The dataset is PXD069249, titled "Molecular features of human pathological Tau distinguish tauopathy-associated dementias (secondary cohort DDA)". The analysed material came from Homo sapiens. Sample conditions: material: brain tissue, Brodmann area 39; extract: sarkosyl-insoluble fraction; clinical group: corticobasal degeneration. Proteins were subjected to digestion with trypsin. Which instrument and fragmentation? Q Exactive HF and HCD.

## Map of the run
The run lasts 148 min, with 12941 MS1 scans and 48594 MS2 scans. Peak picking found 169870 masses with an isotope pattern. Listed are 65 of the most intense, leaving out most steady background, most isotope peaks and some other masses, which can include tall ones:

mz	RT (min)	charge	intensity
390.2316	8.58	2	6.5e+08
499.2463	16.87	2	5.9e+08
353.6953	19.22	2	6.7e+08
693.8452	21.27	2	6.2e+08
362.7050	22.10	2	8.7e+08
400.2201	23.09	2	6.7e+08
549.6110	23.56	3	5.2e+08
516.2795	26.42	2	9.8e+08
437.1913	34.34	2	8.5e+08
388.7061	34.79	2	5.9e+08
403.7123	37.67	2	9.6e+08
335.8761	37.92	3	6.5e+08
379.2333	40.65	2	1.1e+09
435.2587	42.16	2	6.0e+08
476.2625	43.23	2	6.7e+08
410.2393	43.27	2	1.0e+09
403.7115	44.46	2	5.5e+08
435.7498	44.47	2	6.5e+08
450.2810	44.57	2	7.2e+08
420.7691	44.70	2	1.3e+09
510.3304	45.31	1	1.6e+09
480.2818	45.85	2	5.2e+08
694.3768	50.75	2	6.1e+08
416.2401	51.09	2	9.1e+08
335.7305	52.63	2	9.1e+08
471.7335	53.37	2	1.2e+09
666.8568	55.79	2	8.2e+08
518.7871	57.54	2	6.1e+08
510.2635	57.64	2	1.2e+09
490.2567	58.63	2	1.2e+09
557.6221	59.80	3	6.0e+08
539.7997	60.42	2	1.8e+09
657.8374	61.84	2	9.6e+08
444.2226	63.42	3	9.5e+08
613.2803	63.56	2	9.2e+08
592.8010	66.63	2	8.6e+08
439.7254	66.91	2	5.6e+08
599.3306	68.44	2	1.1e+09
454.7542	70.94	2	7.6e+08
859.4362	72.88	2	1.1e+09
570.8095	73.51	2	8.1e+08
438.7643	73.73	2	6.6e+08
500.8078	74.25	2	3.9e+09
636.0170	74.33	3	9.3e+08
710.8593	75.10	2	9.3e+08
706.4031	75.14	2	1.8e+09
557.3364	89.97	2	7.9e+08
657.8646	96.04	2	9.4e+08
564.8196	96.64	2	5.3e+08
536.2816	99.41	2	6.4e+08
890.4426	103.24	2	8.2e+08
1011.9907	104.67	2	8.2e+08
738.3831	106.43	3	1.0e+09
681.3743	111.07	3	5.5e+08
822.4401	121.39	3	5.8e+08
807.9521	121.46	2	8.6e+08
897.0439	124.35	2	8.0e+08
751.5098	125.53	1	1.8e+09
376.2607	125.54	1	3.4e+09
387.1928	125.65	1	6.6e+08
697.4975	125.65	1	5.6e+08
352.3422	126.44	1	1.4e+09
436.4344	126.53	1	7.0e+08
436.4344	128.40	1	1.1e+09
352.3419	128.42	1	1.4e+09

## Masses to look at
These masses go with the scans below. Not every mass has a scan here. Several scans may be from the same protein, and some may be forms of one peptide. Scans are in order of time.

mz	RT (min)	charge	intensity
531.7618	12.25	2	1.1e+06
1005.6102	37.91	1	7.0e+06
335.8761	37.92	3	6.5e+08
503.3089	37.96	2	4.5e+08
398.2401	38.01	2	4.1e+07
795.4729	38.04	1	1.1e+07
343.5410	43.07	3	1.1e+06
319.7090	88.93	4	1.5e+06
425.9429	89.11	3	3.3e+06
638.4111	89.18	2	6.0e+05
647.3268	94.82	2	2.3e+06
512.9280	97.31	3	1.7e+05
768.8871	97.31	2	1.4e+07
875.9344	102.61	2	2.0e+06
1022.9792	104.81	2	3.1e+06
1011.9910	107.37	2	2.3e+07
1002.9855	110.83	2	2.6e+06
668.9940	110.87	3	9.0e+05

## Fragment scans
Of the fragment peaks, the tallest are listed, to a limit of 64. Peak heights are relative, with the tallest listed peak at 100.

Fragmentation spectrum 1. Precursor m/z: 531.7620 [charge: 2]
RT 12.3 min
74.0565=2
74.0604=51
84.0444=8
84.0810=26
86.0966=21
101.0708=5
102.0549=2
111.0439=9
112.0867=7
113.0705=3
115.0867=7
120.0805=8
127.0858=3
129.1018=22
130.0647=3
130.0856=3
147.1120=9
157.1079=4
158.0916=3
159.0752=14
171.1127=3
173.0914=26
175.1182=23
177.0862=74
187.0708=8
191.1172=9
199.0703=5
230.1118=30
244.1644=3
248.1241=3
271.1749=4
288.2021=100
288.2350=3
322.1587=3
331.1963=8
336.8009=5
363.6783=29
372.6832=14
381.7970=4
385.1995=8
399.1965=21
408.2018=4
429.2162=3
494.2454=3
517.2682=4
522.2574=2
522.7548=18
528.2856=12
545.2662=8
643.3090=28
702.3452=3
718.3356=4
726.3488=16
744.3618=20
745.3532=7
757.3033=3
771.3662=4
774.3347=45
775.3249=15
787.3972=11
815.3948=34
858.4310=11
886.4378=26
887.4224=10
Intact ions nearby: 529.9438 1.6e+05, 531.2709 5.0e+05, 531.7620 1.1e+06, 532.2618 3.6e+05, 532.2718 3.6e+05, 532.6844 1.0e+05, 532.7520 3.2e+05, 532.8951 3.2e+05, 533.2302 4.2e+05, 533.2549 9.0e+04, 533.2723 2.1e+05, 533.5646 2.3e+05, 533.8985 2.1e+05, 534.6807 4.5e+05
Peptide candidates:
* RGTGGVDTAATG	99%
Source protein: Creatine kinase U-type, mitochondrial (CKMT1A, P12532)
Labelled peaks:
- T immonium, 74.06
- R-NH3 immonium, 112.09
- y2-H2O, 159.08
- y2, 177.09
- y3-H2O, 230.11
- y3, 248.12
- b7++, 322.16
- b8-H2O++, 363.68
- b8++, 372.68
- b9-H2O++, 399.20
- b9++, 408.20
- b5, 429.22
- b11++, 494.25
- precursor-H2O++, 522.75
- b6, 528.29
- b7, 643.31
- b8-H2O, 726.35
- b8, 744.36
- a9, 787.40
- b9, 815.39
- b10, 886.44

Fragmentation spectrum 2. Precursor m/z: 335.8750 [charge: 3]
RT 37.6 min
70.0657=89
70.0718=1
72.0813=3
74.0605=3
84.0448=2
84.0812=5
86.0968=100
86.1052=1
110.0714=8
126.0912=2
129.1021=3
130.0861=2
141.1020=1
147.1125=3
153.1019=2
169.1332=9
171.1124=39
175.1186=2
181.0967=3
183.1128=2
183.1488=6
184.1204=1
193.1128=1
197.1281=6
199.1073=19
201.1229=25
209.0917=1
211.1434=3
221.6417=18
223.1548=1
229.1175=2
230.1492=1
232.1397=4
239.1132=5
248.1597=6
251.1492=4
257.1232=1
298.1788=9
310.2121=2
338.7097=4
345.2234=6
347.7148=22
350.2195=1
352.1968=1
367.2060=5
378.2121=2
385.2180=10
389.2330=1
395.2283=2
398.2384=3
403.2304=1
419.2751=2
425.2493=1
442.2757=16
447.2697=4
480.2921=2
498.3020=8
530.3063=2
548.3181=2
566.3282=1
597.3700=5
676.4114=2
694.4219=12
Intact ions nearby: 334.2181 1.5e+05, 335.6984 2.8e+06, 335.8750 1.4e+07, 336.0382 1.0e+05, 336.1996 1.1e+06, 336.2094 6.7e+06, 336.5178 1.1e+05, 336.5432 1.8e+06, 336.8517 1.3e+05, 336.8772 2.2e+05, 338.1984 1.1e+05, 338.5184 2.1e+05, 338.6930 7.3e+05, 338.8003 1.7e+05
Peptide candidates:
* IPTPVIHTK	99%
Source protein: Creatine kinase U-type, mitochondrial (CKMT1A, P12532)
Labelled peaks:
- P immonium, 70.07
- V immonium, 72.08
- y1++, 74.06
- K-NH3 immonium, 84.08
- L/I immonium, 86.10
- H immonium, 110.07
- y1-H2O, 129.10
- y1-NH3, 130.09
- y1, 147.11
- int PV-CO, 169.13
- int PT-CO, 171.11
- int PT-H2O, 181.10
- a2, 183.15
- y3++, 193.11
- int PV, 197.13
- int PT, 199.11
- b2, 211.14
- int IH-CO, 223.15
- y2-H2O, 230.15
- int HT, 239.11
- y2, 248.16
- int IH, 251.15
- y8+++, 298.18
- int PVI, 310.21
- y6-H2O++, 338.71
- y6++, 347.71
- int VIH, 350.22
- int IHT, 352.20
- y3-H2O, 367.21
- y3, 385.22
- y7-H2O++, 389.23
- int PTPV, 395.23
- y7++, 398.24
- int PVIH, 447.27
- y4-H2O, 480.29
- y4, 498.30
- int PVIHT, 548.32
- y5, 597.37
- y6-H2O, 676.41
- y6, 694.42

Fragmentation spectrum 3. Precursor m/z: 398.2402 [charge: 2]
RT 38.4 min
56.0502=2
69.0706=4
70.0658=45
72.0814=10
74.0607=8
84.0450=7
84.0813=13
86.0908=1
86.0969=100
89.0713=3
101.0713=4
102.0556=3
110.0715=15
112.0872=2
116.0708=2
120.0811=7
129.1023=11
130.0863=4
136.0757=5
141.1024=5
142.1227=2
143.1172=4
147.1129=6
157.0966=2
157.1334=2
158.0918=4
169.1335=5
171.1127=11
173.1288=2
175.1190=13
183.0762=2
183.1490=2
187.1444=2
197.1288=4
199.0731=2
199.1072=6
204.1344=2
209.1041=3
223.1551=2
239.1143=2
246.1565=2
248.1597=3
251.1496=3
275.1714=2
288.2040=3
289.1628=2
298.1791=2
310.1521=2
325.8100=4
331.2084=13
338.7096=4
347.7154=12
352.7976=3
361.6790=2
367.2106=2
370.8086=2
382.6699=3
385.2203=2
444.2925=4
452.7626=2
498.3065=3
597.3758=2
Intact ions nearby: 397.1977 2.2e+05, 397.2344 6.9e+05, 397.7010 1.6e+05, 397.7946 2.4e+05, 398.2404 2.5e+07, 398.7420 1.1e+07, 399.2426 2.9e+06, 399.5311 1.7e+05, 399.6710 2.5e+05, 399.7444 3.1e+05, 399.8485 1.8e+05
Against scan 2, the neutral mass is about 210.14 Da lighter. Recurring here: scan 2's y1, y2, y3, y4, y5 and y6++.
Peptide candidates:
* TPVIHTK	85%
* another sequence or form	15%
Source protein: Creatine kinase U-type, mitochondrial (CKMT1A, P12532)
Labelled peaks:
- P immonium, 70.07
- V immonium, 72.08
- a1, 74.06
- K-NH3 immonium, 84.08
- L/I immonium, 86.10
- H immonium, 110.07
- y1-H2O, 129.10
- y1-NH3, 130.09
- y1, 147.11
- int PV-CO, 169.13
- a2, 171.11
- int PV, 197.13
- b2, 199.11
- int IH-CO, 223.16
- int HT, 239.11
- y2, 248.16
- int IH, 251.15
- b3, 298.18
- y6-H2O++, 338.71
- y6++, 347.72
- y3-H2O, 367.21
- y3, 385.22
- y4, 498.31
- y5, 597.38

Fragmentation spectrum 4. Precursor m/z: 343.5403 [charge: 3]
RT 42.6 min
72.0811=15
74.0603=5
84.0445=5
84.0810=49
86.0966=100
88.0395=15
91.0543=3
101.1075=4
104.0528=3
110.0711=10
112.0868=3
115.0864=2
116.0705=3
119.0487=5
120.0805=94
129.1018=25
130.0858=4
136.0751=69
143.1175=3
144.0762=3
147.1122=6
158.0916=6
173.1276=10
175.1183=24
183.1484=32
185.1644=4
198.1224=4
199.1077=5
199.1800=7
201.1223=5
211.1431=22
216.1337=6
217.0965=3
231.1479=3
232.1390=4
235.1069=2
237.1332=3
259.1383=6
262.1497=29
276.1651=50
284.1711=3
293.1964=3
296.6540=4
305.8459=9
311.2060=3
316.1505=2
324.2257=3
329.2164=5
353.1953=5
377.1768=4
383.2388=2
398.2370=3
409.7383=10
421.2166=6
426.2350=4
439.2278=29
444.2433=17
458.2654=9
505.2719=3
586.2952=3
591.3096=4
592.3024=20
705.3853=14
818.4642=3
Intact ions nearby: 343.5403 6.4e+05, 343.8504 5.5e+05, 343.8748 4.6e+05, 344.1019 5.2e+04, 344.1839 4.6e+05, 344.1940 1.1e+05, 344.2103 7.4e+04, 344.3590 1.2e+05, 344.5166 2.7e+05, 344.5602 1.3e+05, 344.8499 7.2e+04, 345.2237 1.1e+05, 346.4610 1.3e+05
Peptide candidates:
* LPLLSKDSR	99%
Source protein: Creatine kinase U-type, mitochondrial (CKMT1A, P12532)
Labelled peaks:
- K-NH3 immonium, 84.08
- L/I immonium, 86.10
- D immonium, 88.04
- K immonium, 101.11
- R-NH3 immonium, 112.09
- y1-NH3, 158.09
- y1, 175.12
- a2, 183.15
- b2, 211.14
- y2, 262.15
- y5++, 296.65
- y8+++, 305.85
- b3, 324.23
- y6++, 353.20
- y3, 377.18
- y7++, 409.74
- y8++, 458.27
- y4, 505.27
- y5, 592.30
- y6, 705.39
- y7, 818.46
Likely interfering peptide: KSLDFYTR (3+, m/z 343.85): b2 216.13, y2 276.17, b3 329.22, y3 439.23, b4 444.24, y4 586.30, b5 591.31

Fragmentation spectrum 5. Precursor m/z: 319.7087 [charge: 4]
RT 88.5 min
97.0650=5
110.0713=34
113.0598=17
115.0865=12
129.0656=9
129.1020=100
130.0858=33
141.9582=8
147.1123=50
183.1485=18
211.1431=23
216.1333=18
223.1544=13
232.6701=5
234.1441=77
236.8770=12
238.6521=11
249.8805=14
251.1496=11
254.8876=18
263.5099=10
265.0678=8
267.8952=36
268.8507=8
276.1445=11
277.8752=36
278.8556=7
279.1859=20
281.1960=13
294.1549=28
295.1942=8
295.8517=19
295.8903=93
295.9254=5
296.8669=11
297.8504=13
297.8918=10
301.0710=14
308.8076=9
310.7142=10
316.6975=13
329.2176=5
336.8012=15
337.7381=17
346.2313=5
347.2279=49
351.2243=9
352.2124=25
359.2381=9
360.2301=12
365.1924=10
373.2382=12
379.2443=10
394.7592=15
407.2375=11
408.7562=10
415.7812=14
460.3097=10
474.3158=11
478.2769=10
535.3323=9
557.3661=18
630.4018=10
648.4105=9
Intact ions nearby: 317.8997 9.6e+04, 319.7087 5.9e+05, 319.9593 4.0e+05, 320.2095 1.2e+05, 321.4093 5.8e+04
Peptide candidates:
* AGVHIKLPLLSK	99%
Source protein: Creatine kinase U-type, mitochondrial (CKMT1A, P12532)
Labelled peaks:
- H immonium, 110.07
- b2, 129.07
- y1-H2O, 129.10
- y1-NH3, 130.09
- y1, 147.11
- y2-H2O, 216.13
- y2, 234.14
- y5++, 279.19
- int GVH, 294.15
- y3-H2O, 329.22
- y3, 347.23
- b7-H2O++, 351.22
- b7++, 360.23
- b4, 365.19
- int HIK, 379.24
- int GVHI, 407.24
- b8++, 408.76
- y4, 460.31
- b5, 478.28
- y5, 557.37

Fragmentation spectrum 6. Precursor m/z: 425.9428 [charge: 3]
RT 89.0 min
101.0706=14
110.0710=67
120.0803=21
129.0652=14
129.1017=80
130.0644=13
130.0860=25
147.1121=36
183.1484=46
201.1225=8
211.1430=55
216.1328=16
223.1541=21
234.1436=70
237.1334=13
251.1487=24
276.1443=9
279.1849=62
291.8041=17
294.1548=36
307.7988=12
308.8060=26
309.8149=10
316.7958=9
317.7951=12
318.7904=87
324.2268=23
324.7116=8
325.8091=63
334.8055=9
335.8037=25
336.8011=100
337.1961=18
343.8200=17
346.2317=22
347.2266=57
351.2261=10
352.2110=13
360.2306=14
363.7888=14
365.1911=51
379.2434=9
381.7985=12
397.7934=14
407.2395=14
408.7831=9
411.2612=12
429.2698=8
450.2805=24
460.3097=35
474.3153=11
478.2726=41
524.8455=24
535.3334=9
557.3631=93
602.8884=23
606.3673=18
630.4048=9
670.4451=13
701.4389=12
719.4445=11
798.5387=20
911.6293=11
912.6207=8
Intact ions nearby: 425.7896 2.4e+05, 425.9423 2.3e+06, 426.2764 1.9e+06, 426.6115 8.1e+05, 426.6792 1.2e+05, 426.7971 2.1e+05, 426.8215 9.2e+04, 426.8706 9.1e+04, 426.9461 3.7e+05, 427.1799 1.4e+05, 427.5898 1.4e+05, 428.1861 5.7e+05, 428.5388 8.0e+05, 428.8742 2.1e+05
The same neutral mass as scan 5, in a different charge state and at about the same time. The peaks in common include scan 5's b5, b7++, y1, y2, y3, y4, y5 and y5++.
Peptide candidates:
* AGVHIKLPLLSK	99%
Source protein: Creatine kinase U-type, mitochondrial (CKMT1A, P12532)
Labelled peaks:
- a2, 101.07
- H immonium, 110.07
- b2, 129.07
- y1-H2O, 129.10
- y1-NH3, 130.09
- y1, 147.11
- int LP-CO, 183.15
- int LS, 201.12
- int LP, 211.14
- y2-H2O, 216.13
- int HI-CO, 223.15
- y2, 234.14
- int VH, 237.13
- int HI, 251.15
- y5++, 279.18
- int GVH, 294.15
- int LPL, 324.23
- a4, 337.20
- y3, 347.23
- b7-H2O++, 351.23
- b7++, 360.23
- b4, 365.19
- int HIK, 379.24
- int GVHI, 407.24
- int PLLS, 411.26
- a5, 450.28
- y4, 460.31
- b5, 478.27
- y9++, 524.85
- y5, 557.36
- y11++, 602.89
- b6, 606.37
- y6, 670.45
- b7-H2O, 701.44
- y7, 798.54
- y8, 911.63

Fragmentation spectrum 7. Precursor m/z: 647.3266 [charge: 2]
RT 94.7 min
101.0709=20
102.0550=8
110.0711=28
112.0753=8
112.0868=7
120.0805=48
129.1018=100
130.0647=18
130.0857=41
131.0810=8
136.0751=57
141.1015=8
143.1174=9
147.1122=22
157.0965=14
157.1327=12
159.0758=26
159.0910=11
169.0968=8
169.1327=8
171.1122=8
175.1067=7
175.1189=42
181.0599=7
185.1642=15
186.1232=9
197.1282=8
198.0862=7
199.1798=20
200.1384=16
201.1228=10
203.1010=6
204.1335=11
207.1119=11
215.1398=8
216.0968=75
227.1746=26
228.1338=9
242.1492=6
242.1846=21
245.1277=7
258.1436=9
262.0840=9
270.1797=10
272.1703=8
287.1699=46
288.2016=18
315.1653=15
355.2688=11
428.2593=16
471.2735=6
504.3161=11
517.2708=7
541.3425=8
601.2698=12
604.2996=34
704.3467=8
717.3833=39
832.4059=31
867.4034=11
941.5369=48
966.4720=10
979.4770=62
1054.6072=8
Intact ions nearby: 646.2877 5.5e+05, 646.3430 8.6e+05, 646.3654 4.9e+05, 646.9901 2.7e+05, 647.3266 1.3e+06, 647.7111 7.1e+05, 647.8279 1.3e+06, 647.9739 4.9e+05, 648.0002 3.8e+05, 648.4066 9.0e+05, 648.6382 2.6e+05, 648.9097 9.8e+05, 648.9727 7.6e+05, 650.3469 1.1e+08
Peptide candidates:
* TGGVFDISNLDR	99%
Source protein: Creatine kinase U-type, mitochondrial (CKMT1A, P12532)
Labelled peaks:
- R-NH3 immonium, 112.09
- F immonium, 120.08
- a2, 131.08
- b2, 159.08
- y1, 175.12
- b3-H2O, 198.09
- b3, 216.10
- a4, 287.17
- b4, 315.17
- y4, 517.27
- y5, 604.30
- y6, 717.38
- y7, 832.41
- y8, 979.48

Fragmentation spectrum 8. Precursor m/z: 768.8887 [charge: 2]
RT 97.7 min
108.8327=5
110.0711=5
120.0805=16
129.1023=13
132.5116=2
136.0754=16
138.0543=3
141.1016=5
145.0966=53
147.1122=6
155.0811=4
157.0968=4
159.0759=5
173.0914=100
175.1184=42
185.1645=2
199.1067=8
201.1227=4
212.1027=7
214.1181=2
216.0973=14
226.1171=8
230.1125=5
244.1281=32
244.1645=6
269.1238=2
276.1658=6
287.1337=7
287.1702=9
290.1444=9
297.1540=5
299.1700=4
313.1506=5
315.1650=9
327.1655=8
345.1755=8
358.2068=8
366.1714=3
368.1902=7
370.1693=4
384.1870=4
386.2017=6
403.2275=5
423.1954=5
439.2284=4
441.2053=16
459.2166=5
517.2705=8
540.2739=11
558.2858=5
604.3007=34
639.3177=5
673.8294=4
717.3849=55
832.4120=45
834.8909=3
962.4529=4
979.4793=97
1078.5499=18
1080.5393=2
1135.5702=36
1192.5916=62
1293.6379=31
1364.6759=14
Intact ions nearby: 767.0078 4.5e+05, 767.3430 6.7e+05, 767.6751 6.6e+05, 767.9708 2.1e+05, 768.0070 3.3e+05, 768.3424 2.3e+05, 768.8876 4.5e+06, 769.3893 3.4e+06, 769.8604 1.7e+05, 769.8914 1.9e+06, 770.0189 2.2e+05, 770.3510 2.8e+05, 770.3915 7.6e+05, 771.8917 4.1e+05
Relative to scan 7, the neutral mass is about 243.12 Da heavier. Recurring here: scan 7's y1, y4, y5, y6, y7 and y8. Shifted by that mass: scan 7's b3 to 459.22 (b6 here), b4 to 558.29 (b7 here).
Peptide candidates:
* TAATGGVFDISNLDR	99%
Source protein: Creatine kinase U-type, mitochondrial (CKMT1A, P12532)
Labelled peaks:
- F immonium, 120.08
- int GV-CO, 129.10
- a2, 145.10
- b2-H2O, 155.08
- int GV, 157.10
- int TG, 159.08
- b2, 173.09
- y1, 175.12
- int IS, 201.12
- int ATG-H2O, 212.10
- int GGV, 214.12
- int TGG, 216.10
- b3-H2O, 226.12
- int ATG, 230.11
- b3, 244.13
- int ATGG, 287.13
- y2, 290.14
- int ISN-H2O, 297.15
- int ISN, 315.17
- b4-H2O, 327.17
- b4, 345.18
- b5-H2O, 384.19
- y3-NH3, 386.20
- y3, 403.23
- b6-H2O, 441.21
- b6, 459.22
- y4, 517.27
- b7-H2O, 540.27
- b7, 558.29
- y5, 604.30
- y13-H2O++, 673.83
- y6, 717.38
- y7, 832.41
- y8-NH3, 962.45
- y8, 979.48
- y9, 1078.55
- y10, 1135.57
- y11, 1192.59
- y12, 1293.64
- y13, 1364.68

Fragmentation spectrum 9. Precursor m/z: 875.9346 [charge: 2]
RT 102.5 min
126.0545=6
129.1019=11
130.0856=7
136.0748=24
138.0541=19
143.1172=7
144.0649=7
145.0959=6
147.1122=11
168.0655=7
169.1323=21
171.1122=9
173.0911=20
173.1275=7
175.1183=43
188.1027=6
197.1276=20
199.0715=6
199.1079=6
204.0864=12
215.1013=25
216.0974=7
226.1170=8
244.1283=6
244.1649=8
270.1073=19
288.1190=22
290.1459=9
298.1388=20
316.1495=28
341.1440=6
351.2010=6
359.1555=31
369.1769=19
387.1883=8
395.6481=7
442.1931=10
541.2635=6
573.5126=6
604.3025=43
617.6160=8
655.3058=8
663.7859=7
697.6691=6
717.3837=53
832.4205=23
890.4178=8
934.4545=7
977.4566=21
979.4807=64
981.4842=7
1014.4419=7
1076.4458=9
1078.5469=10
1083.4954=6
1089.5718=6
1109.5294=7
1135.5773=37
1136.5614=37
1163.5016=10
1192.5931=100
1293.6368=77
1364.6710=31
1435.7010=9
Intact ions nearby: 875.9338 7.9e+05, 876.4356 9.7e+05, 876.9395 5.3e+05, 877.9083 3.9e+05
Compared with scan 8, the neutral mass is about 214.09 Da heavier. The peaks in common include scan 8's y6, y7, y8, y9, y10, y11, y12 and y13. Moved by the same mass: scan 8's b2 to 387.19 (b4 here).
Peptide candidates:
* VDTAATGGVFDISNLDR	99%
Source protein: Creatine kinase U-type, mitochondrial (CKMT1A, P12532)
Labelled peaks:
- int TA-CO, 145.10
- int TA, 173.09
- y1, 175.12
- b2, 215.10
- int TGG, 216.10
- int TAA-H2O, 226.12
- int TAA, 244.13
- int DTA-H2O, 270.11
- int DTA, 288.12
- y2, 290.15
- b3-H2O, 298.14
- b3, 316.15
- int DTAA, 359.16
- b4-H2O, 369.18
- b4, 387.19
- b6-H2O, 541.26
- y5, 604.30
- b8-H2O, 655.31
- y6, 717.38
- y7, 832.42
- y8, 979.48
- y9, 1078.55
- y10, 1135.58
- y11, 1192.59
- y12, 1293.64
- y13, 1364.67
- y14, 1435.70

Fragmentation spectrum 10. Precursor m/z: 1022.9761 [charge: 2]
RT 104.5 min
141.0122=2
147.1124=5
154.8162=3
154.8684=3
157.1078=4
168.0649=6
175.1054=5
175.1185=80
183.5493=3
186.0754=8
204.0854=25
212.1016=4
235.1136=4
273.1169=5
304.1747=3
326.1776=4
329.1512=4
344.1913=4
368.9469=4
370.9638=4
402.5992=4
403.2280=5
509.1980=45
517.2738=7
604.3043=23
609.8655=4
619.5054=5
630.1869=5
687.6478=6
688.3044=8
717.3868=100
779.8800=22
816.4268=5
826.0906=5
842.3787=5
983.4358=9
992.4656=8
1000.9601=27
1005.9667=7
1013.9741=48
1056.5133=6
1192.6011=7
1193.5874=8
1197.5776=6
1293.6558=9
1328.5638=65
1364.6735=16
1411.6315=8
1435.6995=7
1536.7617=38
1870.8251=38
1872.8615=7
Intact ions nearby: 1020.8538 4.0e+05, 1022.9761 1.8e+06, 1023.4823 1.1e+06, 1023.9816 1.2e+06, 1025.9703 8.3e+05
Relative to scan 9, this peptide measures about 294.08 Da heavier. The peaks in common include scan 9's y1, y5, y6, y11, y12, y13 and y14.
Peptide candidates:
* GTGGVDTAATGGVFDISNLDR plus a sodium ion in place of a proton (+21.982 Da), site not determined	90%
Source protein: Creatine kinase U-type, mitochondrial (CKMT1A, P12532)
Labelled peaks:
- y1-H2O, 157.11
- y1, 175.12
- b4, 273.12
- y3, 403.23
- b6, 509.20
- y4, 517.27
- y5, 604.30
- y6, 717.39
- precursor-H2O++, 1013.97
- y11, 1192.60
- y12, 1293.66
- b15, 1328.56
- y13, 1364.67
- y14, 1435.70
- y15, 1536.76
- b20, 1870.83

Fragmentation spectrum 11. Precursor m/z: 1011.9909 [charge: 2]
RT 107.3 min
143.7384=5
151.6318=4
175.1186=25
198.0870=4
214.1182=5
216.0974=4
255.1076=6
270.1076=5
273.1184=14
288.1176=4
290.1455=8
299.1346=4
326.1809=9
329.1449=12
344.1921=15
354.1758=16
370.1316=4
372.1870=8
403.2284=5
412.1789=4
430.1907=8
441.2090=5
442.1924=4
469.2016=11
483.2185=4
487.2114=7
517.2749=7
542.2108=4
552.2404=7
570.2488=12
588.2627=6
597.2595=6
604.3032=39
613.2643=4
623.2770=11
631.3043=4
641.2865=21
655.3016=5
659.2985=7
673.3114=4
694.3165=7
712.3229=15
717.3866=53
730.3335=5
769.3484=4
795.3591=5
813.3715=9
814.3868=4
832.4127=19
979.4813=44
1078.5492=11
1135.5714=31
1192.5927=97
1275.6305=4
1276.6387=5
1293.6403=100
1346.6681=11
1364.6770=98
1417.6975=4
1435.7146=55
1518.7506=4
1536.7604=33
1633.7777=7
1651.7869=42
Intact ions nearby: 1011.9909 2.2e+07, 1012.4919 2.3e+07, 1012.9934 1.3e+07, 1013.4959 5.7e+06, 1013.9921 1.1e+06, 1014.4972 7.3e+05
Compared with scan 10, the neutral mass is about 21.97 Da lighter. Shared peaks include scan 10's y4, y5, y6, y11, y12, y13, y14 and y15.
Peptide candidates:
* GTGGVDTAATGGVFDISNLDR	99%
Source protein: Creatine kinase U-type, mitochondrial (CKMT1A, P12532)
Labelled peaks:
- y1, 175.12
- b3-H2O, 198.09
- int GGV, 214.12
- b3, 216.10
- b4-H2O, 255.11
- int DTA-H2O, 270.11
- b4, 273.12
- int DTA, 288.12
- y2, 290.15
- int GGVD, 329.14
- a5, 344.19
- b5-H2O, 354.18
- b5, 372.19
- y3, 403.23
- int DISN, 430.19
- b6-H2O, 469.20
- b6, 487.21
- y4, 517.27
- b7-H2O, 570.25
- b7, 588.26
- y5, 604.30
- a8, 631.30
- b8-H2O, 641.29
- b8, 659.30
- b9-H2O, 712.32
- y6, 717.39
- b9, 730.33
- b10-H2O, 813.37
- y7, 832.41
- y8, 979.48
- y9, 1078.55
- y10, 1135.57
- y11, 1192.59
- y12-H2O, 1275.63
- y12-H2O isotope, 1276.64
- y12, 1293.64
- y13-H2O, 1346.67
- y13, 1364.68
- y14-H2O, 1417.70
- y14, 1435.71
- y15-H2O, 1518.75
- y15, 1536.76
- y16-H2O, 1633.78
- y16, 1651.79

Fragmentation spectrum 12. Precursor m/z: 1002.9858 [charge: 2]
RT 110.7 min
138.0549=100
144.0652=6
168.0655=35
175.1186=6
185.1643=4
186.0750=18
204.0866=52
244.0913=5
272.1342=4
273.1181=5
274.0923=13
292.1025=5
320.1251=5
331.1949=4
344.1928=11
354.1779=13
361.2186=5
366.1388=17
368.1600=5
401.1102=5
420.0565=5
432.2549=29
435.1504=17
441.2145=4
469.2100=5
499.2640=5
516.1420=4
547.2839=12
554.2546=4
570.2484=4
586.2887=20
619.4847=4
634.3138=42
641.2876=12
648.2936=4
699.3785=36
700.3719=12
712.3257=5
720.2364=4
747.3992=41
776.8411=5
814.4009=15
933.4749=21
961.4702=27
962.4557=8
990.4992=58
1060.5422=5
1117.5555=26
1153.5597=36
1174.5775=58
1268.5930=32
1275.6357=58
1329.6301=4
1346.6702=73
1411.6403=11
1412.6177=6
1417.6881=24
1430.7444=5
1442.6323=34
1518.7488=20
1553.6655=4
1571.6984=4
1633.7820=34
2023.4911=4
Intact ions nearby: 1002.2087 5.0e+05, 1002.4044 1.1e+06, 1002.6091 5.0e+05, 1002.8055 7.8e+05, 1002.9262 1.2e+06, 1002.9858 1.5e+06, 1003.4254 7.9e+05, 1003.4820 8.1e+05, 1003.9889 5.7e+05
Against scan 11, this peptide measures about 18.01 Da lighter. Recurring here: that scan's b4 and y1. Shifted by that mass: scan 11's y2 to 272.13, y4 to 499.26, y5 to 586.29, y6 to 699.38, y7 to 814.40.
Peptide candidates:
* GTGGVDTAATGGVFDISNLD[Dehydrated]R	90%
Source protein: Creatine kinase U-type, mitochondrial (CKMT1A, P12532)
Labelled peaks:
- y1, 175.12
- y2, 272.13
- b4, 273.12
- b5-H2O, 354.18
- b6-H2O, 469.21
- y4, 499.26
- b7-H2O, 570.25
- y5, 586.29
- b8-H2O, 641.29
- y6, 699.38
- b9-H2O, 712.33
- y7, 814.40
- y8, 961.47
- y9, 1060.54
- y10, 1117.56
- y11, 1174.58
- y12, 1275.64
- y13-NH3, 1329.63
- y13, 1346.67
- y14, 1417.69
- y15, 1518.75
- y16, 1633.78

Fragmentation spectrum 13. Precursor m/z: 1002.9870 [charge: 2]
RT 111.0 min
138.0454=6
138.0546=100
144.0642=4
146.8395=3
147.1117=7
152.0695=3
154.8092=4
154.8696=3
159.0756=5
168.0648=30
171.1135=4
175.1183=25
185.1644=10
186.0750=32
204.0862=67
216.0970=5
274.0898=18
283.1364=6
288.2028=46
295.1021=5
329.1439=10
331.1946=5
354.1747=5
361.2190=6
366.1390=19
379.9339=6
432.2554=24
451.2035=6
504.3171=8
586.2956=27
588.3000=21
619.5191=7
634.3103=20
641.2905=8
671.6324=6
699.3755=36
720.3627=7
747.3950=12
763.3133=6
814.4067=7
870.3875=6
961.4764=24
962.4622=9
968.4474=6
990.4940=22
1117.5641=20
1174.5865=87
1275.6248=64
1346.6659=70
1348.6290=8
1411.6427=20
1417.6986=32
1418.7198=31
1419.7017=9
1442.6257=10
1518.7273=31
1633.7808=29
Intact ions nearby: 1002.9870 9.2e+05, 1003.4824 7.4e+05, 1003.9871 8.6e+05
Peptide candidates:
* GTGGVDTAATGGVFDISNLD[Dehydrated]R	50%
* GTGGVDTAATGGVFDIS[Dehydrated]NLDR	40%
* another sequence or form	10%
The fragments leave the site open.
Source protein: Creatine kinase U-type, mitochondrial (CKMT1A, P12532)
Labelled peaks (first sequence):
- b2, 159.08
- y1, 175.12
- b3, 216.10
- int GGVD, 329.14
- b5-H2O, 354.17
- y5, 586.30
- b8-H2O, 641.29
- y6, 699.38
- y7, 814.41
- b11-H2O, 870.39
- y8, 961.48
- y10, 1117.56
- y11, 1174.59
- y12, 1275.62
- y13, 1346.67
- y14, 1417.70
- y15, 1518.73
- y16, 1633.78

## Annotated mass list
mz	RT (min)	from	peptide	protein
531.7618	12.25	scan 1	RGTGGVDTAATG	CKMT1A
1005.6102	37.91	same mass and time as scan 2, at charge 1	IPTPVIHTK	CKMT1A
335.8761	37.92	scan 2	IPTPVIHTK	CKMT1A
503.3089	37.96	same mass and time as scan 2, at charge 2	IPTPVIHTK	CKMT1A
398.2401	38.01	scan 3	TPVIHTK	CKMT1A
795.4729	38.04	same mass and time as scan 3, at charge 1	TPVIHTK	CKMT1A
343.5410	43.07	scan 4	LPLLSKDSR	CKMT1A
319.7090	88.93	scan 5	AGVHIKLPLLSK	CKMT1A
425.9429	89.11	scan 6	AGVHIKLPLLSK	CKMT1A
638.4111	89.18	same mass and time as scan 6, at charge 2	AGVHIKLPLLSK	CKMT1A
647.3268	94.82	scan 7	TGGVFDISNLDR	CKMT1A
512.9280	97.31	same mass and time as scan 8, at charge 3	TAATGGVFDISNLDR	CKMT1A
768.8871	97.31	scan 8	TAATGGVFDISNLDR	CKMT1A
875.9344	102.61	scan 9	VDTAATGGVFDISNLDR	CKMT1A
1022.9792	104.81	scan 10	GTGGVDTAATGGVFDISNLDR with a sodium ion in place of a proton (+21.982 Da); the site is not settled	CKMT1A
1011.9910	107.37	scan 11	GTGGVDTAATGGVFDISNLDR	CKMT1A
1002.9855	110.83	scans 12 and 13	GTGGVDTAATGGVFDISNLD[Dehydrated]R	CKMT1A
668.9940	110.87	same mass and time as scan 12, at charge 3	GTGGVDTAATGGVFDISNLD[Dehydrated]R	CKMT1A

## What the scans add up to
- Scans 1, 2, 3, 4, 5, 6, 7, 8, 9, 10, 11, 12 and 13: 9 peptides of Creatine kinase U-type, mitochondrial (CKMT1A, P12532). These scans cover residues 326-340, 353-374 and 408-416 of its 417 residues.